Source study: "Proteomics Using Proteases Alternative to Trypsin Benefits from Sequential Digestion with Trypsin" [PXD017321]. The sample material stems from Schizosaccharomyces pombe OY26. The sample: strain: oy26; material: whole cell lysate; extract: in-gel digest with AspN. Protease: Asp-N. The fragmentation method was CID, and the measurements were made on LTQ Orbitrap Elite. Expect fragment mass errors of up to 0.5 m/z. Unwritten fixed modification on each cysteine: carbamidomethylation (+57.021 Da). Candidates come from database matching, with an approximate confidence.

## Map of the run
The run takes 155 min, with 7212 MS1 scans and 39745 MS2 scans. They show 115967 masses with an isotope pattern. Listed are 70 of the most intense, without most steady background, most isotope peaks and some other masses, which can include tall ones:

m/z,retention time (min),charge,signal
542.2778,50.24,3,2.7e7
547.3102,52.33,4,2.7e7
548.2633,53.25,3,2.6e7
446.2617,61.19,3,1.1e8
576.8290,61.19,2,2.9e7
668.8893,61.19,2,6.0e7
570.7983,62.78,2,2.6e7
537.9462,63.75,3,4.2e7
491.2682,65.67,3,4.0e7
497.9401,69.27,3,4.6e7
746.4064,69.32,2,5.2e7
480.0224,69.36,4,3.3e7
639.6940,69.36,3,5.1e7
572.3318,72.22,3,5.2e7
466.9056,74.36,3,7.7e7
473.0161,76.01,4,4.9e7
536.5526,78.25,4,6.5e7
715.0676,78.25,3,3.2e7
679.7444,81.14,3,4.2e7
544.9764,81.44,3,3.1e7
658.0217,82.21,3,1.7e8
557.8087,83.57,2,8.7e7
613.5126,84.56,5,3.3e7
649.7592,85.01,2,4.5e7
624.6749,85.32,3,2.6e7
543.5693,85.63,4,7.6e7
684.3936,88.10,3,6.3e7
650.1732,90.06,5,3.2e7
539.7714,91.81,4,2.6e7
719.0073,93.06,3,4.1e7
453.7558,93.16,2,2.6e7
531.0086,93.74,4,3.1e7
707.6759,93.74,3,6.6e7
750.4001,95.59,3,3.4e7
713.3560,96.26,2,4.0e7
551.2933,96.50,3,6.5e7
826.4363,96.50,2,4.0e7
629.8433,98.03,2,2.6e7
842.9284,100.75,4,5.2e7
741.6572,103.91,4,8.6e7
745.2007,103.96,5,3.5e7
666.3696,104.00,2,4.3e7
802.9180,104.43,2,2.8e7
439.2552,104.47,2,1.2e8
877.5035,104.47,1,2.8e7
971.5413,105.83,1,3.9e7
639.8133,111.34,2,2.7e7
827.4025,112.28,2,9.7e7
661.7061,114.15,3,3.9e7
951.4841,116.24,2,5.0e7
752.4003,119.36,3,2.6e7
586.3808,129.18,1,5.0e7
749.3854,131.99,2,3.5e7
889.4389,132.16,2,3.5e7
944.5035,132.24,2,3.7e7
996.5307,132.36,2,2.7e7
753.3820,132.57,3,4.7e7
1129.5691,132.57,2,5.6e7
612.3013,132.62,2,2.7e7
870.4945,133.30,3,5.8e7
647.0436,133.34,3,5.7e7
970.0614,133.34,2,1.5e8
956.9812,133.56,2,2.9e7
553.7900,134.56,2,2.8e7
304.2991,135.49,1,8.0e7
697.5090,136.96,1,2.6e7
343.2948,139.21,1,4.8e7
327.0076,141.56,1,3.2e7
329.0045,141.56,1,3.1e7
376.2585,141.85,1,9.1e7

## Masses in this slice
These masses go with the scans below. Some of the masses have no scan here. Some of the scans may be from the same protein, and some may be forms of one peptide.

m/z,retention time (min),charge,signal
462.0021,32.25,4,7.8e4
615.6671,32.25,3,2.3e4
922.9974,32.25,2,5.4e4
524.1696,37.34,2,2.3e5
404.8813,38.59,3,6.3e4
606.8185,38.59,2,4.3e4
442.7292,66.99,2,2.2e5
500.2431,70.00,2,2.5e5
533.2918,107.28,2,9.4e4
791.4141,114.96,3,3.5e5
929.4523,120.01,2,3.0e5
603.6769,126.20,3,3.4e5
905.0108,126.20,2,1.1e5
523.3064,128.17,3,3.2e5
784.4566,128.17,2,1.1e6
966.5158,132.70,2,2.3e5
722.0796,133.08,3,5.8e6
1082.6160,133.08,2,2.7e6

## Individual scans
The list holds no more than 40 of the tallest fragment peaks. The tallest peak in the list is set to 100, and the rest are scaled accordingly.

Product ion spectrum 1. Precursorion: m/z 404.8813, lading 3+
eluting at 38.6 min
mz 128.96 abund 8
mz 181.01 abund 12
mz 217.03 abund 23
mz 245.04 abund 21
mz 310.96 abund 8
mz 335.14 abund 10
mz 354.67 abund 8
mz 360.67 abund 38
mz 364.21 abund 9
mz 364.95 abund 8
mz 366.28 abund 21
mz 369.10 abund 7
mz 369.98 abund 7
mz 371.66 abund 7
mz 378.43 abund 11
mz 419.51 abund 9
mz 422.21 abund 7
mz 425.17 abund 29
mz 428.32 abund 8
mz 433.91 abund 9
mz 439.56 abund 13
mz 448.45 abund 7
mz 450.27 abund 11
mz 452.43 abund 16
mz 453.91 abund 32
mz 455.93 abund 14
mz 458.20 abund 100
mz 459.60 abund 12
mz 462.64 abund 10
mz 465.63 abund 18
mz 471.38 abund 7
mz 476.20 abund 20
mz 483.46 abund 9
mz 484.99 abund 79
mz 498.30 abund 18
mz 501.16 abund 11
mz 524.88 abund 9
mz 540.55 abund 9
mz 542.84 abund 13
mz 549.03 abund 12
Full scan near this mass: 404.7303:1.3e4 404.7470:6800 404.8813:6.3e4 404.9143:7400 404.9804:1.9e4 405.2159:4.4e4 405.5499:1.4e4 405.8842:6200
Peptide candidates:
#1 DELKTKYGMK (0.99)
Annotation:
mz 128.96 abund 8 = none
mz 181.01 abund 12 = none
mz 217.03 abund 23 = a2
mz 245.04 abund 21 = b2
mz 310.96 abund 8 = none
mz 335.14 abund 10 = y3
mz 354.67 abund 8 = none
mz 360.67 abund 38 = none
mz 364.21 abund 9 = y6++
mz 364.95 abund 8 = none
mz 366.28 abund 21 = none
mz 369.10 abund 7 = none
mz 369.98 abund 7 = none
mz 371.66 abund 7 = none
mz 378.43 abund 11 = none
mz 419.51 abund 9 = none
mz 422.21 abund 7 = none
mz 425.17 abund 29 = none
mz 428.32 abund 8 = y7++
mz 433.91 abund 9 = none
mz 439.56 abund 13 = none
mz 448.45 abund 7 = none
mz 450.27 abund 11 = none
mz 452.43 abund 16 = none
mz 453.91 abund 32 = none
mz 455.93 abund 14 = none
mz 458.20 abund 100 = a4
mz 459.60 abund 12 = none
mz 462.64 abund 10 = none
mz 465.63 abund 18 = none
mz 471.38 abund 7 = none
mz 476.20 abund 20 = none
mz 483.46 abund 9 = none
mz 484.99 abund 79 = y8++
mz 498.30 abund 18 = y4
mz 501.16 abund 11 = none
mz 524.88 abund 9 = none
mz 540.55 abund 9 = none
mz 542.84 abund 13 = none
mz 549.03 abund 12 = none

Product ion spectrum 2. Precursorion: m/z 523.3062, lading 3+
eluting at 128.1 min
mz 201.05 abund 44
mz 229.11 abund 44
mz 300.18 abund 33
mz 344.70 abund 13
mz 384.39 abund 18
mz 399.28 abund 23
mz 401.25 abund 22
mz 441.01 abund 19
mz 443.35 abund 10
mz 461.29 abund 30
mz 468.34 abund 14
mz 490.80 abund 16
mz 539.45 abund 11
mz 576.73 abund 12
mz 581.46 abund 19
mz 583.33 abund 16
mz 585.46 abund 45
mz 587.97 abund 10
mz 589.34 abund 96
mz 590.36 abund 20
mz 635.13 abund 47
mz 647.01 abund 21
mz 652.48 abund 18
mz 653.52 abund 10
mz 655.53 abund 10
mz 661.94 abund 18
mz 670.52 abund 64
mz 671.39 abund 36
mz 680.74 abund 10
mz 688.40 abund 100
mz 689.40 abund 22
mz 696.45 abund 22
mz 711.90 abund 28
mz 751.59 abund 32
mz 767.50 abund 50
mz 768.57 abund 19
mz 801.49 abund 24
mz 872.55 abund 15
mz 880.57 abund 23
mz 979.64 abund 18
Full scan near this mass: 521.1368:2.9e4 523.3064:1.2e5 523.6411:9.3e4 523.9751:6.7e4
Peptide candidates:
#1 DLAVLALAIVKQGEQ (0.99)
Annotation:
mz 201.05 abund 44 = a2
mz 229.11 abund 44 = b2
mz 300.18 abund 33 = b3
mz 344.70 abund 13 = y6++
mz 384.39 abund 18 = b8++
mz 399.28 abund 23 = b4
mz 401.25 abund 22 = y7++
mz 441.01 abund 19 = b9++
mz 443.35 abund 10 = none
mz 461.29 abund 30 = y4
mz 468.34 abund 14 = none
mz 490.80 abund 16 = b10++
mz 539.45 abund 11 = none
mz 576.73 abund 12 = none
mz 581.46 abund 19 = none
mz 583.33 abund 16 = b6
mz 585.46 abund 45 = y11++
mz 587.97 abund 10 = none
mz 589.34 abund 96 = y5
mz 590.36 abund 20 = y5 isotope
mz 635.13 abund 47 = y12++
mz 647.01 abund 21 = b13++
mz 652.48 abund 18 = none
mz 653.52 abund 10 = none
mz 655.53 abund 10 = none
mz 661.94 abund 18 = none
mz 670.52 abund 64 = y13++
mz 671.39 abund 36 = none
mz 680.74 abund 10 = none
mz 688.40 abund 100 = y6
mz 689.40 abund 22 = y6 isotope
mz 696.45 abund 22 = b7
mz 711.90 abund 28 = b14++
mz 751.59 abund 32 = none
mz 767.50 abund 50 = b8
mz 768.57 abund 19 = b8 isotope
mz 801.49 abund 24 = y7
mz 872.55 abund 15 = y8
mz 880.57 abund 23 = b9
mz 979.64 abund 18 = b10

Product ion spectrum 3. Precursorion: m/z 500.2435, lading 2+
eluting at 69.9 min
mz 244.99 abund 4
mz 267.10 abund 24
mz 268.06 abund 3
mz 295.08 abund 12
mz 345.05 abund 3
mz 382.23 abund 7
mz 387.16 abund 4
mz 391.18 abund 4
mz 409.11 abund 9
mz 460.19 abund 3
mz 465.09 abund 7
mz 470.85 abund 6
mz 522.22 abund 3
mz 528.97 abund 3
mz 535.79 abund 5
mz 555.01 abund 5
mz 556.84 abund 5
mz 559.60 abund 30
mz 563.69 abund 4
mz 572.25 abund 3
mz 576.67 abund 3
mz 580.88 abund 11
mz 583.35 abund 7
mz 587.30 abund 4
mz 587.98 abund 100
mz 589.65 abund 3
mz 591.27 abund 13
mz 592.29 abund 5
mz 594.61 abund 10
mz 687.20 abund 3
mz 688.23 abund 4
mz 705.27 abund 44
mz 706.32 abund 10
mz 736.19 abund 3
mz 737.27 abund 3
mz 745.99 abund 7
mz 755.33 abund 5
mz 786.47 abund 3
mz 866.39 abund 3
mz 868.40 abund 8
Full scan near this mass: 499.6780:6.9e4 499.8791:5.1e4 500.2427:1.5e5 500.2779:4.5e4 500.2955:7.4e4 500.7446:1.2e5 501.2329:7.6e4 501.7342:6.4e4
Peptide candidates:
#1 FFNLSKED (0.99)
Annotation:
mz 244.99 abund 4 = y2-H2O
mz 267.10 abund 24 = a2
mz 268.06 abund 3 = none
mz 295.08 abund 12 = b2
mz 345.05 abund 3 = none
mz 382.23 abund 7 = none
mz 387.16 abund 4 = none
mz 391.18 abund 4 = none
mz 409.11 abund 9 = b3
mz 460.19 abund 3 = y4-H2O
mz 465.09 abund 7 = none
mz 470.85 abund 6 = none
mz 522.22 abund 3 = b4
mz 528.97 abund 3 = none
mz 535.79 abund 5 = none
mz 555.01 abund 5 = none
mz 556.84 abund 5 = none
mz 559.60 abund 30 = none
mz 563.69 abund 4 = none
mz 572.25 abund 3 = none
mz 576.67 abund 3 = none
mz 580.88 abund 11 = none
mz 583.35 abund 7 = none
mz 587.30 abund 4 = none
mz 587.98 abund 100 = none
mz 589.65 abund 3 = none
mz 591.27 abund 13 = y5
mz 592.29 abund 5 = none
mz 594.61 abund 10 = none
mz 687.20 abund 3 = y6-H2O
mz 688.23 abund 4 = y6-NH3
mz 705.27 abund 44 = y6
mz 706.32 abund 10 = y6 isotope
mz 736.19 abund 3 = none
mz 737.27 abund 3 = b6
mz 745.99 abund 7 = none
mz 755.33 abund 5 = none
mz 786.47 abund 3 = none
mz 866.39 abund 3 = b7
mz 868.40 abund 8 = none

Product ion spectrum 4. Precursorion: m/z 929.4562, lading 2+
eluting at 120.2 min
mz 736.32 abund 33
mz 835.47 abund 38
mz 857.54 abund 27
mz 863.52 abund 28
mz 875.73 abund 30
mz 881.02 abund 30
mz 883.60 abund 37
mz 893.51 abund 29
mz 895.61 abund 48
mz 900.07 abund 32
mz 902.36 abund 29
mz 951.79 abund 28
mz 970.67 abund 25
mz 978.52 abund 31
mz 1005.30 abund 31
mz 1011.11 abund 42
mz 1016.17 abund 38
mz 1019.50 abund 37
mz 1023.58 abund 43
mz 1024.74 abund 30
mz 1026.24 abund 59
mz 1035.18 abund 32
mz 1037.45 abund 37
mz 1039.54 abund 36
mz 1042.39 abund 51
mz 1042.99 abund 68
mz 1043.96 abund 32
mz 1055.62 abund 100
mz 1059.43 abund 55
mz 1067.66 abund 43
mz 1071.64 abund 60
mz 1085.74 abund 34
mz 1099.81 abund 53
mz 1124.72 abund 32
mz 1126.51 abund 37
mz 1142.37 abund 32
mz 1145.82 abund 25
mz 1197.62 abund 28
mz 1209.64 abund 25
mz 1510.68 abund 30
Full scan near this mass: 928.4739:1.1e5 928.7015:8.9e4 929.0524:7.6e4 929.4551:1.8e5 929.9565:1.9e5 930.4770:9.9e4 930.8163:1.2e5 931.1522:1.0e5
Peptide candidates:
#1 DSVGPEFAGYVFKITGGN (0.90)
Annotation:
mz 736.32 abund 33 = y7
mz 835.47 abund 38 = y8
mz 857.54 abund 27 = none
mz 863.52 abund 28 = none
mz 875.73 abund 30 = none
mz 881.02 abund 30 = none
mz 883.60 abund 37 = none
mz 893.51 abund 29 = none
mz 895.61 abund 48 = none
mz 900.07 abund 32 = none
mz 902.36 abund 29 = none
mz 951.79 abund 28 = none
mz 970.67 abund 25 = none
mz 978.52 abund 31 = none
mz 1005.30 abund 31 = none
mz 1011.11 abund 42 = none
mz 1016.17 abund 38 = none
mz 1019.50 abund 37 = none
mz 1023.58 abund 43 = b10
mz 1024.74 abund 30 = b10 isotope
mz 1026.24 abund 59 = none
mz 1035.18 abund 32 = none
mz 1037.45 abund 37 = none
mz 1039.54 abund 36 = none
mz 1042.39 abund 51 = none
mz 1042.99 abund 68 = none
mz 1043.96 abund 32 = none
mz 1055.62 abund 100 = y10
mz 1059.43 abund 55 = none
mz 1067.66 abund 43 = none
mz 1071.64 abund 60 = none
mz 1085.74 abund 34 = none
mz 1099.81 abund 53 = none
mz 1124.72 abund 32 = none
mz 1126.51 abund 37 = y11
mz 1142.37 abund 32 = none
mz 1145.82 abund 25 = none
mz 1197.62 abund 28 = none
mz 1209.64 abund 25 = none
mz 1510.68 abund 30 = b14

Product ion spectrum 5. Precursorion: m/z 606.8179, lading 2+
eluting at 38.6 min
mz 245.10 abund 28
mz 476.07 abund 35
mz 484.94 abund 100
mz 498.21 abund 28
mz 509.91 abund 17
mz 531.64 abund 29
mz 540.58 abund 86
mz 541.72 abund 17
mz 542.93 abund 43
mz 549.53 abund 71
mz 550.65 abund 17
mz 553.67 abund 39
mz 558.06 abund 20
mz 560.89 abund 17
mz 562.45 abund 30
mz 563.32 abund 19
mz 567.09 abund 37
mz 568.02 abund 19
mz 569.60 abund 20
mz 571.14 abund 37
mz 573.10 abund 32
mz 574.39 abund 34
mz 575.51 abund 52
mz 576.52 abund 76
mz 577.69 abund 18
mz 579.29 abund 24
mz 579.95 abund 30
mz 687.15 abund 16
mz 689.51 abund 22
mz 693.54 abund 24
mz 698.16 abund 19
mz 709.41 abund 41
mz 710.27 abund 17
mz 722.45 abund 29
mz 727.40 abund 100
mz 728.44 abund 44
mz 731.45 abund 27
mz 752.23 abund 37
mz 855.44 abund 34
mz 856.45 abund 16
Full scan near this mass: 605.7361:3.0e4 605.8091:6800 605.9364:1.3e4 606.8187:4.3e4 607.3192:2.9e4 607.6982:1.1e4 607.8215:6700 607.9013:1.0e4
The same neutral mass as scan 1, in a different charge state and at about the same time. The peaks in common include scan 1's b2, y4 and y8++.
Peptide candidates:
#1 DELKTKYGMK (0.99)
Annotation:
mz 245.10 abund 28 = b2
mz 476.07 abund 35 = none
mz 484.94 abund 100 = y8++
mz 498.21 abund 28 = y4
mz 509.91 abund 17 = none
mz 531.64 abund 29 = none
mz 540.58 abund 86 = none
mz 541.72 abund 17 = none
mz 542.93 abund 43 = none
mz 549.53 abund 71 = y9++
mz 550.65 abund 17 = none
mz 553.67 abund 39 = none
mz 558.06 abund 20 = none
mz 560.89 abund 17 = none
mz 562.45 abund 30 = none
mz 563.32 abund 19 = none
mz 567.09 abund 37 = none
mz 568.02 abund 19 = none
mz 569.60 abund 20 = none
mz 571.14 abund 37 = none
mz 573.10 abund 32 = none
mz 574.39 abund 34 = none
mz 575.51 abund 52 = none
mz 576.52 abund 76 = none
mz 577.69 abund 18 = none
mz 579.29 abund 24 = none
mz 579.95 abund 30 = none
mz 687.15 abund 16 = none
mz 689.51 abund 22 = none
mz 693.54 abund 24 = none
mz 698.16 abund 19 = none
mz 709.41 abund 41 = none
mz 710.27 abund 17 = none
mz 722.45 abund 29 = none
mz 727.40 abund 100 = y6
mz 728.44 abund 44 = y6 isotope
mz 731.45 abund 27 = none
mz 752.23 abund 37 = none
mz 855.44 abund 34 = y7
mz 856.45 abund 16 = y7 isotope

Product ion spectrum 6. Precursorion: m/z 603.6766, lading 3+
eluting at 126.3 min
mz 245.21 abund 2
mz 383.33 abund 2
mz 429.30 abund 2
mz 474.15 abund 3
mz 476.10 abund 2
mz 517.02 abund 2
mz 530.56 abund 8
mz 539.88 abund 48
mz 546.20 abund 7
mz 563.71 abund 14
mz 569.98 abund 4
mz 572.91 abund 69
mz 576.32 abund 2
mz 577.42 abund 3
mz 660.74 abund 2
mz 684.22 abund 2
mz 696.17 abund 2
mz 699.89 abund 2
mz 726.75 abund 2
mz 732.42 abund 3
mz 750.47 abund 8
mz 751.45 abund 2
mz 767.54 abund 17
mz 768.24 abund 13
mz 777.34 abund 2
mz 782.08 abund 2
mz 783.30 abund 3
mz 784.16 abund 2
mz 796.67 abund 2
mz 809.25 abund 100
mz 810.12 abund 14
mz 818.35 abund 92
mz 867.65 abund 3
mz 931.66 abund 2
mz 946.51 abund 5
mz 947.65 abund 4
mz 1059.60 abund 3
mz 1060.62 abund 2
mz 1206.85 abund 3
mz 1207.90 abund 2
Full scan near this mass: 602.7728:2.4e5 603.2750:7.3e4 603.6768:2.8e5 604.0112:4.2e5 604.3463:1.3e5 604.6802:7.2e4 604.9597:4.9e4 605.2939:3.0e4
Peptide candidates:
#1 DELLKLYALFKQATVG (0.99)
Annotation:
mz 245.21 abund 2 = none
mz 383.33 abund 2 = none
mz 429.30 abund 2 = none
mz 474.15 abund 3 = b8++
mz 476.10 abund 2 = none
mz 517.02 abund 2 = none
mz 530.56 abund 8 = b9++
mz 539.88 abund 48 = none
mz 546.20 abund 7 = none
mz 563.71 abund 14 = none
mz 569.98 abund 4 = none
mz 572.91 abund 69 = b15-H2O+++
mz 576.32 abund 2 = none
mz 577.42 abund 3 = none
mz 660.74 abund 2 = none
mz 684.22 abund 2 = none
mz 696.17 abund 2 = none
mz 699.89 abund 2 = none
mz 726.75 abund 2 = none
mz 732.42 abund 3 = none
mz 750.47 abund 8 = y7
mz 751.45 abund 2 = y7 isotope
mz 767.54 abund 17 = b13++
mz 768.24 abund 13 = none
mz 777.34 abund 2 = none
mz 782.08 abund 2 = none
mz 783.30 abund 3 = y14++
mz 784.16 abund 2 = none
mz 796.67 abund 2 = none
mz 809.25 abund 100 = b14-H2O++
mz 810.12 abund 14 = none
mz 818.35 abund 92 = b14++
mz 867.65 abund 3 = b15++
mz 931.66 abund 2 = none
mz 946.51 abund 5 = b8
mz 947.65 abund 4 = b8 isotope
mz 1059.60 abund 3 = b9
mz 1060.62 abund 2 = b9 isotope
mz 1206.85 abund 3 = b10
mz 1207.90 abund 2 = b10 isotope

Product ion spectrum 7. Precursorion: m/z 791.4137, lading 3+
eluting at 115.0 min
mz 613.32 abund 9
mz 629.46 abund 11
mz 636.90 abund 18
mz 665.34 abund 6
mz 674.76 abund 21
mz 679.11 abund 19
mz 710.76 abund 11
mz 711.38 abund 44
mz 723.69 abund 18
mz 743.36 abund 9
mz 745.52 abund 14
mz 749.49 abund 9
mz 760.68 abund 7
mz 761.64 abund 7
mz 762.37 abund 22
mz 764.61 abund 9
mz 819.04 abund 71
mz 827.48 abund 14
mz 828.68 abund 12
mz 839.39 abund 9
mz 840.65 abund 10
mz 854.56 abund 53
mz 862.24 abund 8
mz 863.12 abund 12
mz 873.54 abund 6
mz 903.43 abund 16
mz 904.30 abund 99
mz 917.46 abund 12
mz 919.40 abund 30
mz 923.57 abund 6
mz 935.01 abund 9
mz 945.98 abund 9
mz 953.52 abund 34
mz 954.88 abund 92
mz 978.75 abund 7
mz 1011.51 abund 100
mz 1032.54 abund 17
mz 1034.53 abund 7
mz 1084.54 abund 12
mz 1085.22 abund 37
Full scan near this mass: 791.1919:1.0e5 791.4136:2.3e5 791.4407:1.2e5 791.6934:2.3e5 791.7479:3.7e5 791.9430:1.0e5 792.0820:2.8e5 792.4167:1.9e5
Peptide candidates:
#1 DIGFRGVKGTTGTQASFLALFEG (0.90)
Annotation:
mz 613.32 abund 9 = b18+++
mz 629.46 abund 11 = none
mz 636.90 abund 18 = b13-H2O++ or b19+++
mz 665.34 abund 6 = none
mz 674.76 abund 21 = none
mz 679.11 abund 19 = none
mz 710.76 abund 11 = none
mz 711.38 abund 44 = none
mz 723.69 abund 18 = b21+++
mz 743.36 abund 9 = none
mz 745.52 abund 14 = b15++ or b7
mz 749.49 abund 9 = none
mz 760.68 abund 7 = none
mz 761.64 abund 7 = none
mz 762.37 abund 22 = none
mz 764.61 abund 9 = none
mz 819.04 abund 71 = none
mz 827.48 abund 14 = none
mz 828.68 abund 12 = none
mz 839.39 abund 9 = none
mz 840.65 abund 10 = none
mz 854.56 abund 53 = none
mz 862.24 abund 8 = none
mz 863.12 abund 12 = none
mz 873.54 abund 6 = b8
mz 903.43 abund 16 = none
mz 904.30 abund 99 = none
mz 917.46 abund 12 = none
mz 919.40 abund 30 = b18++
mz 923.57 abund 6 = none
mz 935.01 abund 9 = none
mz 945.98 abund 9 = none
mz 953.52 abund 34 = none
mz 954.88 abund 92 = b19++
mz 978.75 abund 7 = none
mz 1011.51 abund 100 = b20++
mz 1032.54 abund 17 = none
mz 1034.53 abund 7 = none
mz 1084.54 abund 12 = b21++
mz 1085.22 abund 37 = none

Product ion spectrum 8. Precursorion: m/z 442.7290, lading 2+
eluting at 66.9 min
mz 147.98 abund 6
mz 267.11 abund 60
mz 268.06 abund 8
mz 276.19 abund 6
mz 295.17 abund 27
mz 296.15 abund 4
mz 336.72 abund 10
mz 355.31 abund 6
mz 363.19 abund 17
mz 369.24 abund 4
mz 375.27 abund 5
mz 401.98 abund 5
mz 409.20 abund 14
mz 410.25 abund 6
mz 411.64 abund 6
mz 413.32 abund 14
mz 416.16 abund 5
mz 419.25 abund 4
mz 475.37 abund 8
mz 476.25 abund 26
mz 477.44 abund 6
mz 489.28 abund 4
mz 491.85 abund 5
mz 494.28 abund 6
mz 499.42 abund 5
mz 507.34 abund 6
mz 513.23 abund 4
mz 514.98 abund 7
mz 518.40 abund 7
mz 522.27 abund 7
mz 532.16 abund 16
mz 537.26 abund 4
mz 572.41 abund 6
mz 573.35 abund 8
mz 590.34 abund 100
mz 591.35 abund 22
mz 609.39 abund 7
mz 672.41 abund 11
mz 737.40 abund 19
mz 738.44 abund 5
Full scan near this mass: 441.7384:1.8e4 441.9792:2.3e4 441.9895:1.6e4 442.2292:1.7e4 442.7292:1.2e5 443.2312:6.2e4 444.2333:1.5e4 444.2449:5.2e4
Compared with scan 3, this peptide measures about 115.03 Da lighter. Recurring here: scan 3's b2, b3 and b4. Shifted by that mass: scan 3's y5 to 476.25 (y4 here), y6 to 590.34 (y5 here).
Peptide candidates:
#1 FFNLSKE (0.99)
Annotation:
mz 147.98 abund 6 = y1
mz 267.11 abund 60 = a2
mz 268.06 abund 8 = none
mz 276.19 abund 6 = y2
mz 295.17 abund 27 = b2
mz 296.15 abund 4 = none
mz 336.72 abund 10 = none
mz 355.31 abund 6 = none
mz 363.19 abund 17 = y3
mz 369.24 abund 4 = none
mz 375.27 abund 5 = none
mz 401.98 abund 5 = none
mz 409.20 abund 14 = b3
mz 410.25 abund 6 = none
mz 411.64 abund 6 = none
mz 413.32 abund 14 = none
mz 416.16 abund 5 = none
mz 419.25 abund 4 = none
mz 475.37 abund 8 = none
mz 476.25 abund 26 = y4
mz 477.44 abund 6 = y4 isotope
mz 489.28 abund 4 = none
mz 491.85 abund 5 = none
mz 494.28 abund 6 = a4
mz 499.42 abund 5 = none
mz 507.34 abund 6 = none
mz 513.23 abund 4 = none
mz 514.98 abund 7 = none
mz 518.40 abund 7 = none
mz 522.27 abund 7 = b4
mz 532.16 abund 16 = none
mz 537.26 abund 4 = none
mz 572.41 abund 6 = none
mz 573.35 abund 8 = y5-NH3
mz 590.34 abund 100 = y5
mz 591.35 abund 22 = y5 isotope
mz 609.39 abund 7 = b5
mz 672.41 abund 11 = none
mz 737.40 abund 19 = y6 or b6
mz 738.44 abund 5 = none

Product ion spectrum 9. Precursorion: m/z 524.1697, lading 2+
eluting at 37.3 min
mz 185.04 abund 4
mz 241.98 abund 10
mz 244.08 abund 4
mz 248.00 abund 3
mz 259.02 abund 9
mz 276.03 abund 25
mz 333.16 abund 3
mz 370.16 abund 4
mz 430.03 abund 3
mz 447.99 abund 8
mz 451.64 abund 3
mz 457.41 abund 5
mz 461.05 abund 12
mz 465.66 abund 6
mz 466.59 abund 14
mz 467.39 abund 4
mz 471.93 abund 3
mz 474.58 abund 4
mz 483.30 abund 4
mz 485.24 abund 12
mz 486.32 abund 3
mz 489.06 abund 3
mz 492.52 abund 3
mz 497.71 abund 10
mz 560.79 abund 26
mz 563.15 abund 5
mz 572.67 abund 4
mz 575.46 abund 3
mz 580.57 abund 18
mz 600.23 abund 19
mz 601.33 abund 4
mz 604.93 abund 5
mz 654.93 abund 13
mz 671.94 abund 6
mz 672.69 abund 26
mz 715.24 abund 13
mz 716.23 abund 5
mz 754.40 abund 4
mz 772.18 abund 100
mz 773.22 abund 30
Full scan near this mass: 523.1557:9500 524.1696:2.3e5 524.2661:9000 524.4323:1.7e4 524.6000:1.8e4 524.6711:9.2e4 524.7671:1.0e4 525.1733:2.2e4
Peptide candidates: none found

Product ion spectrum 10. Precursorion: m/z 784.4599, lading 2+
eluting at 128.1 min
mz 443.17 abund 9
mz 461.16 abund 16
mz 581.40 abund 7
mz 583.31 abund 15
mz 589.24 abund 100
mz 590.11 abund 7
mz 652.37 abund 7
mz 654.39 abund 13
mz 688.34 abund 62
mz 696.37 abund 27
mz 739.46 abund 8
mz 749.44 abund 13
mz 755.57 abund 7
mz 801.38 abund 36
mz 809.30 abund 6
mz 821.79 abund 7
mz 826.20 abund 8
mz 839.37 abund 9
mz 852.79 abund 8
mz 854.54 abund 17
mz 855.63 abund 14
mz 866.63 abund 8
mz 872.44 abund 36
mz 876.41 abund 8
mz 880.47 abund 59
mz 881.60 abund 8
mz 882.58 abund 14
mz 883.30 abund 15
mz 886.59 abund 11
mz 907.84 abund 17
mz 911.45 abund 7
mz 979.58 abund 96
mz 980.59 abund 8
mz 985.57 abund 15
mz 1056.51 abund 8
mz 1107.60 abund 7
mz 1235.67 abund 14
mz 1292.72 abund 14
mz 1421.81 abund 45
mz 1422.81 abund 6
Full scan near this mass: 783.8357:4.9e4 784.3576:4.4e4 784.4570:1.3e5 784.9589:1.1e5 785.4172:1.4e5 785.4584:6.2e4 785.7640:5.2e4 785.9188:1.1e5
The same neutral mass as scan 2, in a different charge state and at about the same time. Recurring here: that scan's b7, b9, b10, y4, y5, y6, y7 and y8.
Peptide candidates:
#1 DLAVLALAIVKQGEQ (0.99)
Annotation:
mz 443.17 abund 9 = y4-H2O
mz 461.16 abund 16 = y4
mz 581.40 abund 7 = none
mz 583.31 abund 15 = b6
mz 589.24 abund 100 = y5
mz 590.11 abund 7 = y5 isotope
mz 652.37 abund 7 = none
mz 654.39 abund 13 = none
mz 688.34 abund 62 = y6
mz 696.37 abund 27 = b7
mz 739.46 abund 8 = a8
mz 749.44 abund 13 = b8-H2O
mz 755.57 abund 7 = none
mz 801.38 abund 36 = y7
mz 809.30 abund 6 = none
mz 821.79 abund 7 = none
mz 826.20 abund 8 = none
mz 839.37 abund 9 = none
mz 852.79 abund 8 = none
mz 854.54 abund 17 = none
mz 855.63 abund 14 = none
mz 866.63 abund 8 = none
mz 872.44 abund 36 = y8
mz 876.41 abund 8 = none
mz 880.47 abund 59 = b9
mz 881.60 abund 8 = b9 isotope
mz 882.58 abund 14 = none
mz 883.30 abund 15 = none
mz 886.59 abund 11 = none
mz 907.84 abund 17 = none
mz 911.45 abund 7 = none
mz 979.58 abund 96 = b10
mz 980.59 abund 8 = b10 isotope
mz 985.57 abund 15 = y9
mz 1056.51 abund 8 = y10
mz 1107.60 abund 7 = b11
mz 1235.67 abund 14 = b12
mz 1292.72 abund 14 = b13
mz 1421.81 abund 45 = b14
mz 1422.81 abund 6 = b14 isotope

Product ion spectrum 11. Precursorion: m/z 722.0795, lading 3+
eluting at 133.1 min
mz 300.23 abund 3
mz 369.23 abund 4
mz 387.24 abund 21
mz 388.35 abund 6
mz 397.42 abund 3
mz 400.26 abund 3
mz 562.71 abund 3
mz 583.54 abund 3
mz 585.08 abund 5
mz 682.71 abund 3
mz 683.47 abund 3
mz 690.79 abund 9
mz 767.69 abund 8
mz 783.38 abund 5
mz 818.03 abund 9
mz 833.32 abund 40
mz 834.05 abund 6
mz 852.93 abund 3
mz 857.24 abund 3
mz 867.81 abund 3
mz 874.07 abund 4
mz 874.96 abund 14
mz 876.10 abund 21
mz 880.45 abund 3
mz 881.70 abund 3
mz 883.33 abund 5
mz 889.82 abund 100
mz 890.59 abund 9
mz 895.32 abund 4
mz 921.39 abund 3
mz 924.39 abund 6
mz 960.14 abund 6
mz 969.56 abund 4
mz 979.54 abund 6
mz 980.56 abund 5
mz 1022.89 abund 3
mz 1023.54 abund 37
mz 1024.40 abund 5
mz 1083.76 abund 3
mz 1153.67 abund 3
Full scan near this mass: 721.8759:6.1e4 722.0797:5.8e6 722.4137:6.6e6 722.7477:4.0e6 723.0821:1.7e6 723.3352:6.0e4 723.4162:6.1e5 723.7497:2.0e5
Compared with scan 2, this peptide measures about 596.32 Da heavier. The peaks in common include scan 2's b3, b6 and b10.
Peptide candidates:
#1 DLAVLALAIVKQGEQDIPGLT (0.90)
Annotation:
mz 300.23 abund 3 = b3
mz 369.23 abund 4 = y4-H2O
mz 387.24 abund 21 = y4
mz 388.35 abund 6 = y4 isotope
mz 397.42 abund 3 = none
mz 400.26 abund 3 = none
mz 562.71 abund 3 = none
mz 583.54 abund 3 = b6
mz 585.08 abund 5 = none
mz 682.71 abund 3 = none
mz 683.47 abund 3 = none
mz 690.79 abund 9 = y13-H2O++ or y13-NH3++
mz 767.69 abund 8 = none
mz 783.38 abund 5 = none
mz 818.03 abund 9 = y16-H2O++
mz 833.32 abund 40 = b16++
mz 834.05 abund 6 = none
mz 852.93 abund 3 = none
mz 857.24 abund 3 = none
mz 867.81 abund 3 = none
mz 874.07 abund 4 = none
mz 874.96 abund 14 = y17-NH3++ or y17-H2O++
mz 876.10 abund 21 = none
mz 880.45 abund 3 = none
mz 881.70 abund 3 = none
mz 883.33 abund 5 = none
mz 889.82 abund 100 = b17++
mz 890.59 abund 9 = none
mz 895.32 abund 4 = none
mz 921.39 abund 3 = none
mz 924.39 abund 6 = none
mz 960.14 abund 6 = none
mz 969.56 abund 4 = none
mz 979.54 abund 6 = b10
mz 980.56 abund 5 = none
mz 1022.89 abund 3 = none
mz 1023.54 abund 37 = b20++
mz 1024.40 abund 5 = none
mz 1083.76 abund 3 = none
mz 1153.67 abund 3 = none

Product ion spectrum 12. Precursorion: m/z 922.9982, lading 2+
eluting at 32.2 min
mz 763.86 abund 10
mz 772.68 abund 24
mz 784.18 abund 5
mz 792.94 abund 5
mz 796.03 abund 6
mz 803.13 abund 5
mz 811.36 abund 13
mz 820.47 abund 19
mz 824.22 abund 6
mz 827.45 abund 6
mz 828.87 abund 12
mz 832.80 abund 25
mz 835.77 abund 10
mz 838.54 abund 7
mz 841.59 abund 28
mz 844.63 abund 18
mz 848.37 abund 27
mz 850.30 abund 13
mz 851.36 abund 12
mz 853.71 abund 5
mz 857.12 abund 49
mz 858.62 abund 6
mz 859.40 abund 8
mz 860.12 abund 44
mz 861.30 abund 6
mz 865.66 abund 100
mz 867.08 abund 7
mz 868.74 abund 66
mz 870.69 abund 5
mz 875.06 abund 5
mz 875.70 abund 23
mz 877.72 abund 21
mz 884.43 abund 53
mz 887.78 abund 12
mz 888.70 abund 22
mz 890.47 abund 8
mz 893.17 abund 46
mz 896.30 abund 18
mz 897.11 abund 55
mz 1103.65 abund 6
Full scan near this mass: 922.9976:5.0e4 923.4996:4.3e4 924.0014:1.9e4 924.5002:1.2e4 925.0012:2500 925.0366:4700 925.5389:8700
Peptide candidates:
#1 DGERKRKSVRGCIVGQ (0.90)
Annotation:
mz 763.86 abund 10 = none
mz 772.68 abund 24 = y13++
mz 784.18 abund 5 = none
mz 792.94 abund 5 = none
mz 796.03 abund 6 = none
mz 803.13 abund 5 = none
mz 811.36 abund 13 = none
mz 820.47 abund 19 = none
mz 824.22 abund 6 = none
mz 827.45 abund 6 = none
mz 828.87 abund 12 = none
mz 832.80 abund 25 = none
mz 835.77 abund 10 = none
mz 838.54 abund 7 = none
mz 841.59 abund 28 = none
mz 844.63 abund 18 = none
mz 848.37 abund 27 = none
mz 850.30 abund 13 = none
mz 851.36 abund 12 = none
mz 853.71 abund 5 = none
mz 857.12 abund 49 = none
mz 858.62 abund 6 = none
mz 859.40 abund 8 = none
mz 860.12 abund 44 = none
mz 861.30 abund 6 = none
mz 865.66 abund 100 = y15++
mz 867.08 abund 7 = none
mz 868.74 abund 66 = none
mz 870.69 abund 5 = none
mz 875.06 abund 5 = none
mz 875.70 abund 23 = none
mz 877.72 abund 21 = none
mz 884.43 abund 53 = none
mz 887.78 abund 12 = none
mz 888.70 abund 22 = none
mz 890.47 abund 8 = none
mz 893.17 abund 46 = none
mz 896.30 abund 18 = none
mz 897.11 abund 55 = none
mz 1103.65 abund 6 = y10

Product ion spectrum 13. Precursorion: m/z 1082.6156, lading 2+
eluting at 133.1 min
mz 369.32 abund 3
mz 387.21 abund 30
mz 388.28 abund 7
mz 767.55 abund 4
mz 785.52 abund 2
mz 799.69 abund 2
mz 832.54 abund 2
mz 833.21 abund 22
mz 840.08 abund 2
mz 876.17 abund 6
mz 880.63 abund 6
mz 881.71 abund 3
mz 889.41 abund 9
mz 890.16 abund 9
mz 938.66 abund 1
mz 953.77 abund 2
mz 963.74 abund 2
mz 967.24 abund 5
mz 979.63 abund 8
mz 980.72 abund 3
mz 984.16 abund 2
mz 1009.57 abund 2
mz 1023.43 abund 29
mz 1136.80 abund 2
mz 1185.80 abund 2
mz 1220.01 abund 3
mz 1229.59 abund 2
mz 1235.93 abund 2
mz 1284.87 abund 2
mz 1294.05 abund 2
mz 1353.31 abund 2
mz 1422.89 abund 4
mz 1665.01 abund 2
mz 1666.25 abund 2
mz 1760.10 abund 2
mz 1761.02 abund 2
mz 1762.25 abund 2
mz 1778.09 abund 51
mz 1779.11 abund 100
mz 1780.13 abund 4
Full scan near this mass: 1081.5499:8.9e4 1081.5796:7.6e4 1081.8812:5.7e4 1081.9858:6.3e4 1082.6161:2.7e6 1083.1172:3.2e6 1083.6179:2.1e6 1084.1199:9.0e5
The same neutral mass as scan 11, at another charge and at about the same time. Shared peaks include scan 11's b10, b16++, b17++, b20++ and y4.
Peptide candidates:
#1 DLAVLALAIVKQGEQDIPGLT (0.90)
Annotation:
mz 369.32 abund 3 = y4-H2O
mz 387.21 abund 30 = y4
mz 388.28 abund 7 = y4 isotope
mz 767.55 abund 4 = b8
mz 785.52 abund 2 = none
mz 799.69 abund 2 = none
mz 832.54 abund 2 = none
mz 833.21 abund 22 = b16++
mz 840.08 abund 2 = none
mz 876.17 abund 6 = none
mz 880.63 abund 6 = b9
mz 881.71 abund 3 = b9 isotope
mz 889.41 abund 9 = b17++
mz 890.16 abund 9 = none
mz 938.66 abund 1 = none
mz 953.77 abund 2 = none
mz 963.74 abund 2 = none
mz 967.24 abund 5 = none
mz 979.63 abund 8 = b10
mz 980.72 abund 3 = b10 isotope
mz 984.16 abund 2 = none
mz 1009.57 abund 2 = none
mz 1023.43 abund 29 = b20++
mz 1136.80 abund 2 = none
mz 1185.80 abund 2 = y11
mz 1220.01 abund 3 = none
mz 1229.59 abund 2 = none
mz 1235.93 abund 2 = b12
mz 1284.87 abund 2 = none
mz 1294.05 abund 2 = none
mz 1353.31 abund 2 = none
mz 1422.89 abund 4 = none
mz 1665.01 abund 2 = b16
mz 1666.25 abund 2 = none
mz 1760.10 abund 2 = b17-H2O
mz 1761.02 abund 2 = none
mz 1762.25 abund 2 = none
mz 1778.09 abund 51 = b17
mz 1779.11 abund 100 = none
mz 1780.13 abund 4 = none

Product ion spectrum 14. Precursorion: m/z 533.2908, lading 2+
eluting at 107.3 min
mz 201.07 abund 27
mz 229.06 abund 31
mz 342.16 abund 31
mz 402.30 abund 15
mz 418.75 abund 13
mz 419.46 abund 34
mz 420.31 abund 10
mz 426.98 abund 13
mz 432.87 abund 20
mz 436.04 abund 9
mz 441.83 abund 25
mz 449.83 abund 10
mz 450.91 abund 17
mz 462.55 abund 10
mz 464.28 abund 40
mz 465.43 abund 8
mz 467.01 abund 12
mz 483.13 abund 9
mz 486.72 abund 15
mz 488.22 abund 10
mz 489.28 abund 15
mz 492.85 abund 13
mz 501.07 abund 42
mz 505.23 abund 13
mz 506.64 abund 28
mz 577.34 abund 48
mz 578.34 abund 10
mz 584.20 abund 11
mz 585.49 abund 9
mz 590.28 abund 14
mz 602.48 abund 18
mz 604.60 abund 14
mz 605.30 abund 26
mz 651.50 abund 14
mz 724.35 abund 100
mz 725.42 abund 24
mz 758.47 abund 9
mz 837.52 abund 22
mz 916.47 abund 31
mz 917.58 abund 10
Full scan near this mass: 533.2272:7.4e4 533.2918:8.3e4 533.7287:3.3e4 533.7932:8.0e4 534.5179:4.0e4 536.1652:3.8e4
Peptide candidates:
#1 DLIFLRSAM (0.99)
Annotation:
mz 201.07 abund 27 = a2
mz 229.06 abund 31 = b2
mz 342.16 abund 31 = b3
mz 402.30 abund 15 = none
mz 418.75 abund 13 = none
mz 419.46 abund 34 = y7++
mz 420.31 abund 10 = none
mz 426.98 abund 13 = none
mz 432.87 abund 20 = none
mz 436.04 abund 9 = none
mz 441.83 abund 25 = none
mz 449.83 abund 10 = none
mz 450.91 abund 17 = none
mz 462.55 abund 10 = none
mz 464.28 abund 40 = y4
mz 465.43 abund 8 = y4 isotope
mz 467.01 abund 12 = none
mz 483.13 abund 9 = none
mz 486.72 abund 15 = none
mz 488.22 abund 10 = none
mz 489.28 abund 15 = b4
mz 492.85 abund 13 = none
mz 501.07 abund 42 = none
mz 505.23 abund 13 = none
mz 506.64 abund 28 = none
mz 577.34 abund 48 = y5
mz 578.34 abund 10 = y5 isotope
mz 584.20 abund 11 = none
mz 585.49 abund 9 = none
mz 590.28 abund 14 = none
mz 602.48 abund 18 = b5
mz 604.60 abund 14 = none
mz 605.30 abund 26 = none
mz 651.50 abund 14 = none
mz 724.35 abund 100 = y6
mz 725.42 abund 24 = y6 isotope
mz 758.47 abund 9 = b6
mz 837.52 abund 22 = y7
mz 916.47 abund 31 = b8
mz 917.58 abund 10 = b8 isotope

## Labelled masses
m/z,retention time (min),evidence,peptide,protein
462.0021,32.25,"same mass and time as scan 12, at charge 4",DGERKRKSVRGCIVGQ,rps602 (or a close relative)
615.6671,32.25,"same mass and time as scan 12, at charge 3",DGERKRKSVRGCIVGQ,rps602 (or a close relative)
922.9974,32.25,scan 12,DGERKRKSVRGCIVGQ,rps602 (or a close relative)
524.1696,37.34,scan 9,no label,-
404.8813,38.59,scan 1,DELKTKYGMK,SPBC1539.06
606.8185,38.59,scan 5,DELKTKYGMK,SPBC1539.06
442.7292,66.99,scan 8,FFNLSKE,rps602 (or a close relative)
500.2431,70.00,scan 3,FFNLSKED,rps602 (or a close relative)
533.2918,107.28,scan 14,DLIFLRSAM,ade8
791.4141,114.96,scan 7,DIGFRGVKGTTGTQASFLALFEG,ade8
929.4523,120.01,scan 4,DSVGPEFAGYVFKITGGN,rps602 (or a close relative)
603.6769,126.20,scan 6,DELLKLYALFKQATVG,SPBC1539.06
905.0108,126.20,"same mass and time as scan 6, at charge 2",DELLKLYALFKQATVG,SPBC1539.06
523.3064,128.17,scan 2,DLAVLALAIVKQGEQ,rps602
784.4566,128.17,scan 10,DLAVLALAIVKQGEQ,rps602
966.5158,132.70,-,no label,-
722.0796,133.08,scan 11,DLAVLALAIVKQGEQDIPGLT,rps602
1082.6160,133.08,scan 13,DLAVLALAIVKQGEQDIPGLT,rps602

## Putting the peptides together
- Scans 1, 5 and 6: 2 peptides of Putative acyl-CoA-binding protein (SPBC1539.06, Q9Y7Z3). These scans cover residues 22-37 and 78-87 of its 87 residues.
- Scans 2, 3, 4, 8, 10, 11, 12 and 13: 6 peptides of Small ribosomal subunit protein eS6B (rps602, Q9C0Z7). These scans cover residues 39-56, 89-125 and 144-151 of its 239 residues. 4 of the peptides could also come from a close relative.
- Scans 7 and 14: 2 peptides of Adenylosuccinate lyase (ade8, O60105). These scans cover residues 117-125 and 189-211 of its 482 residues.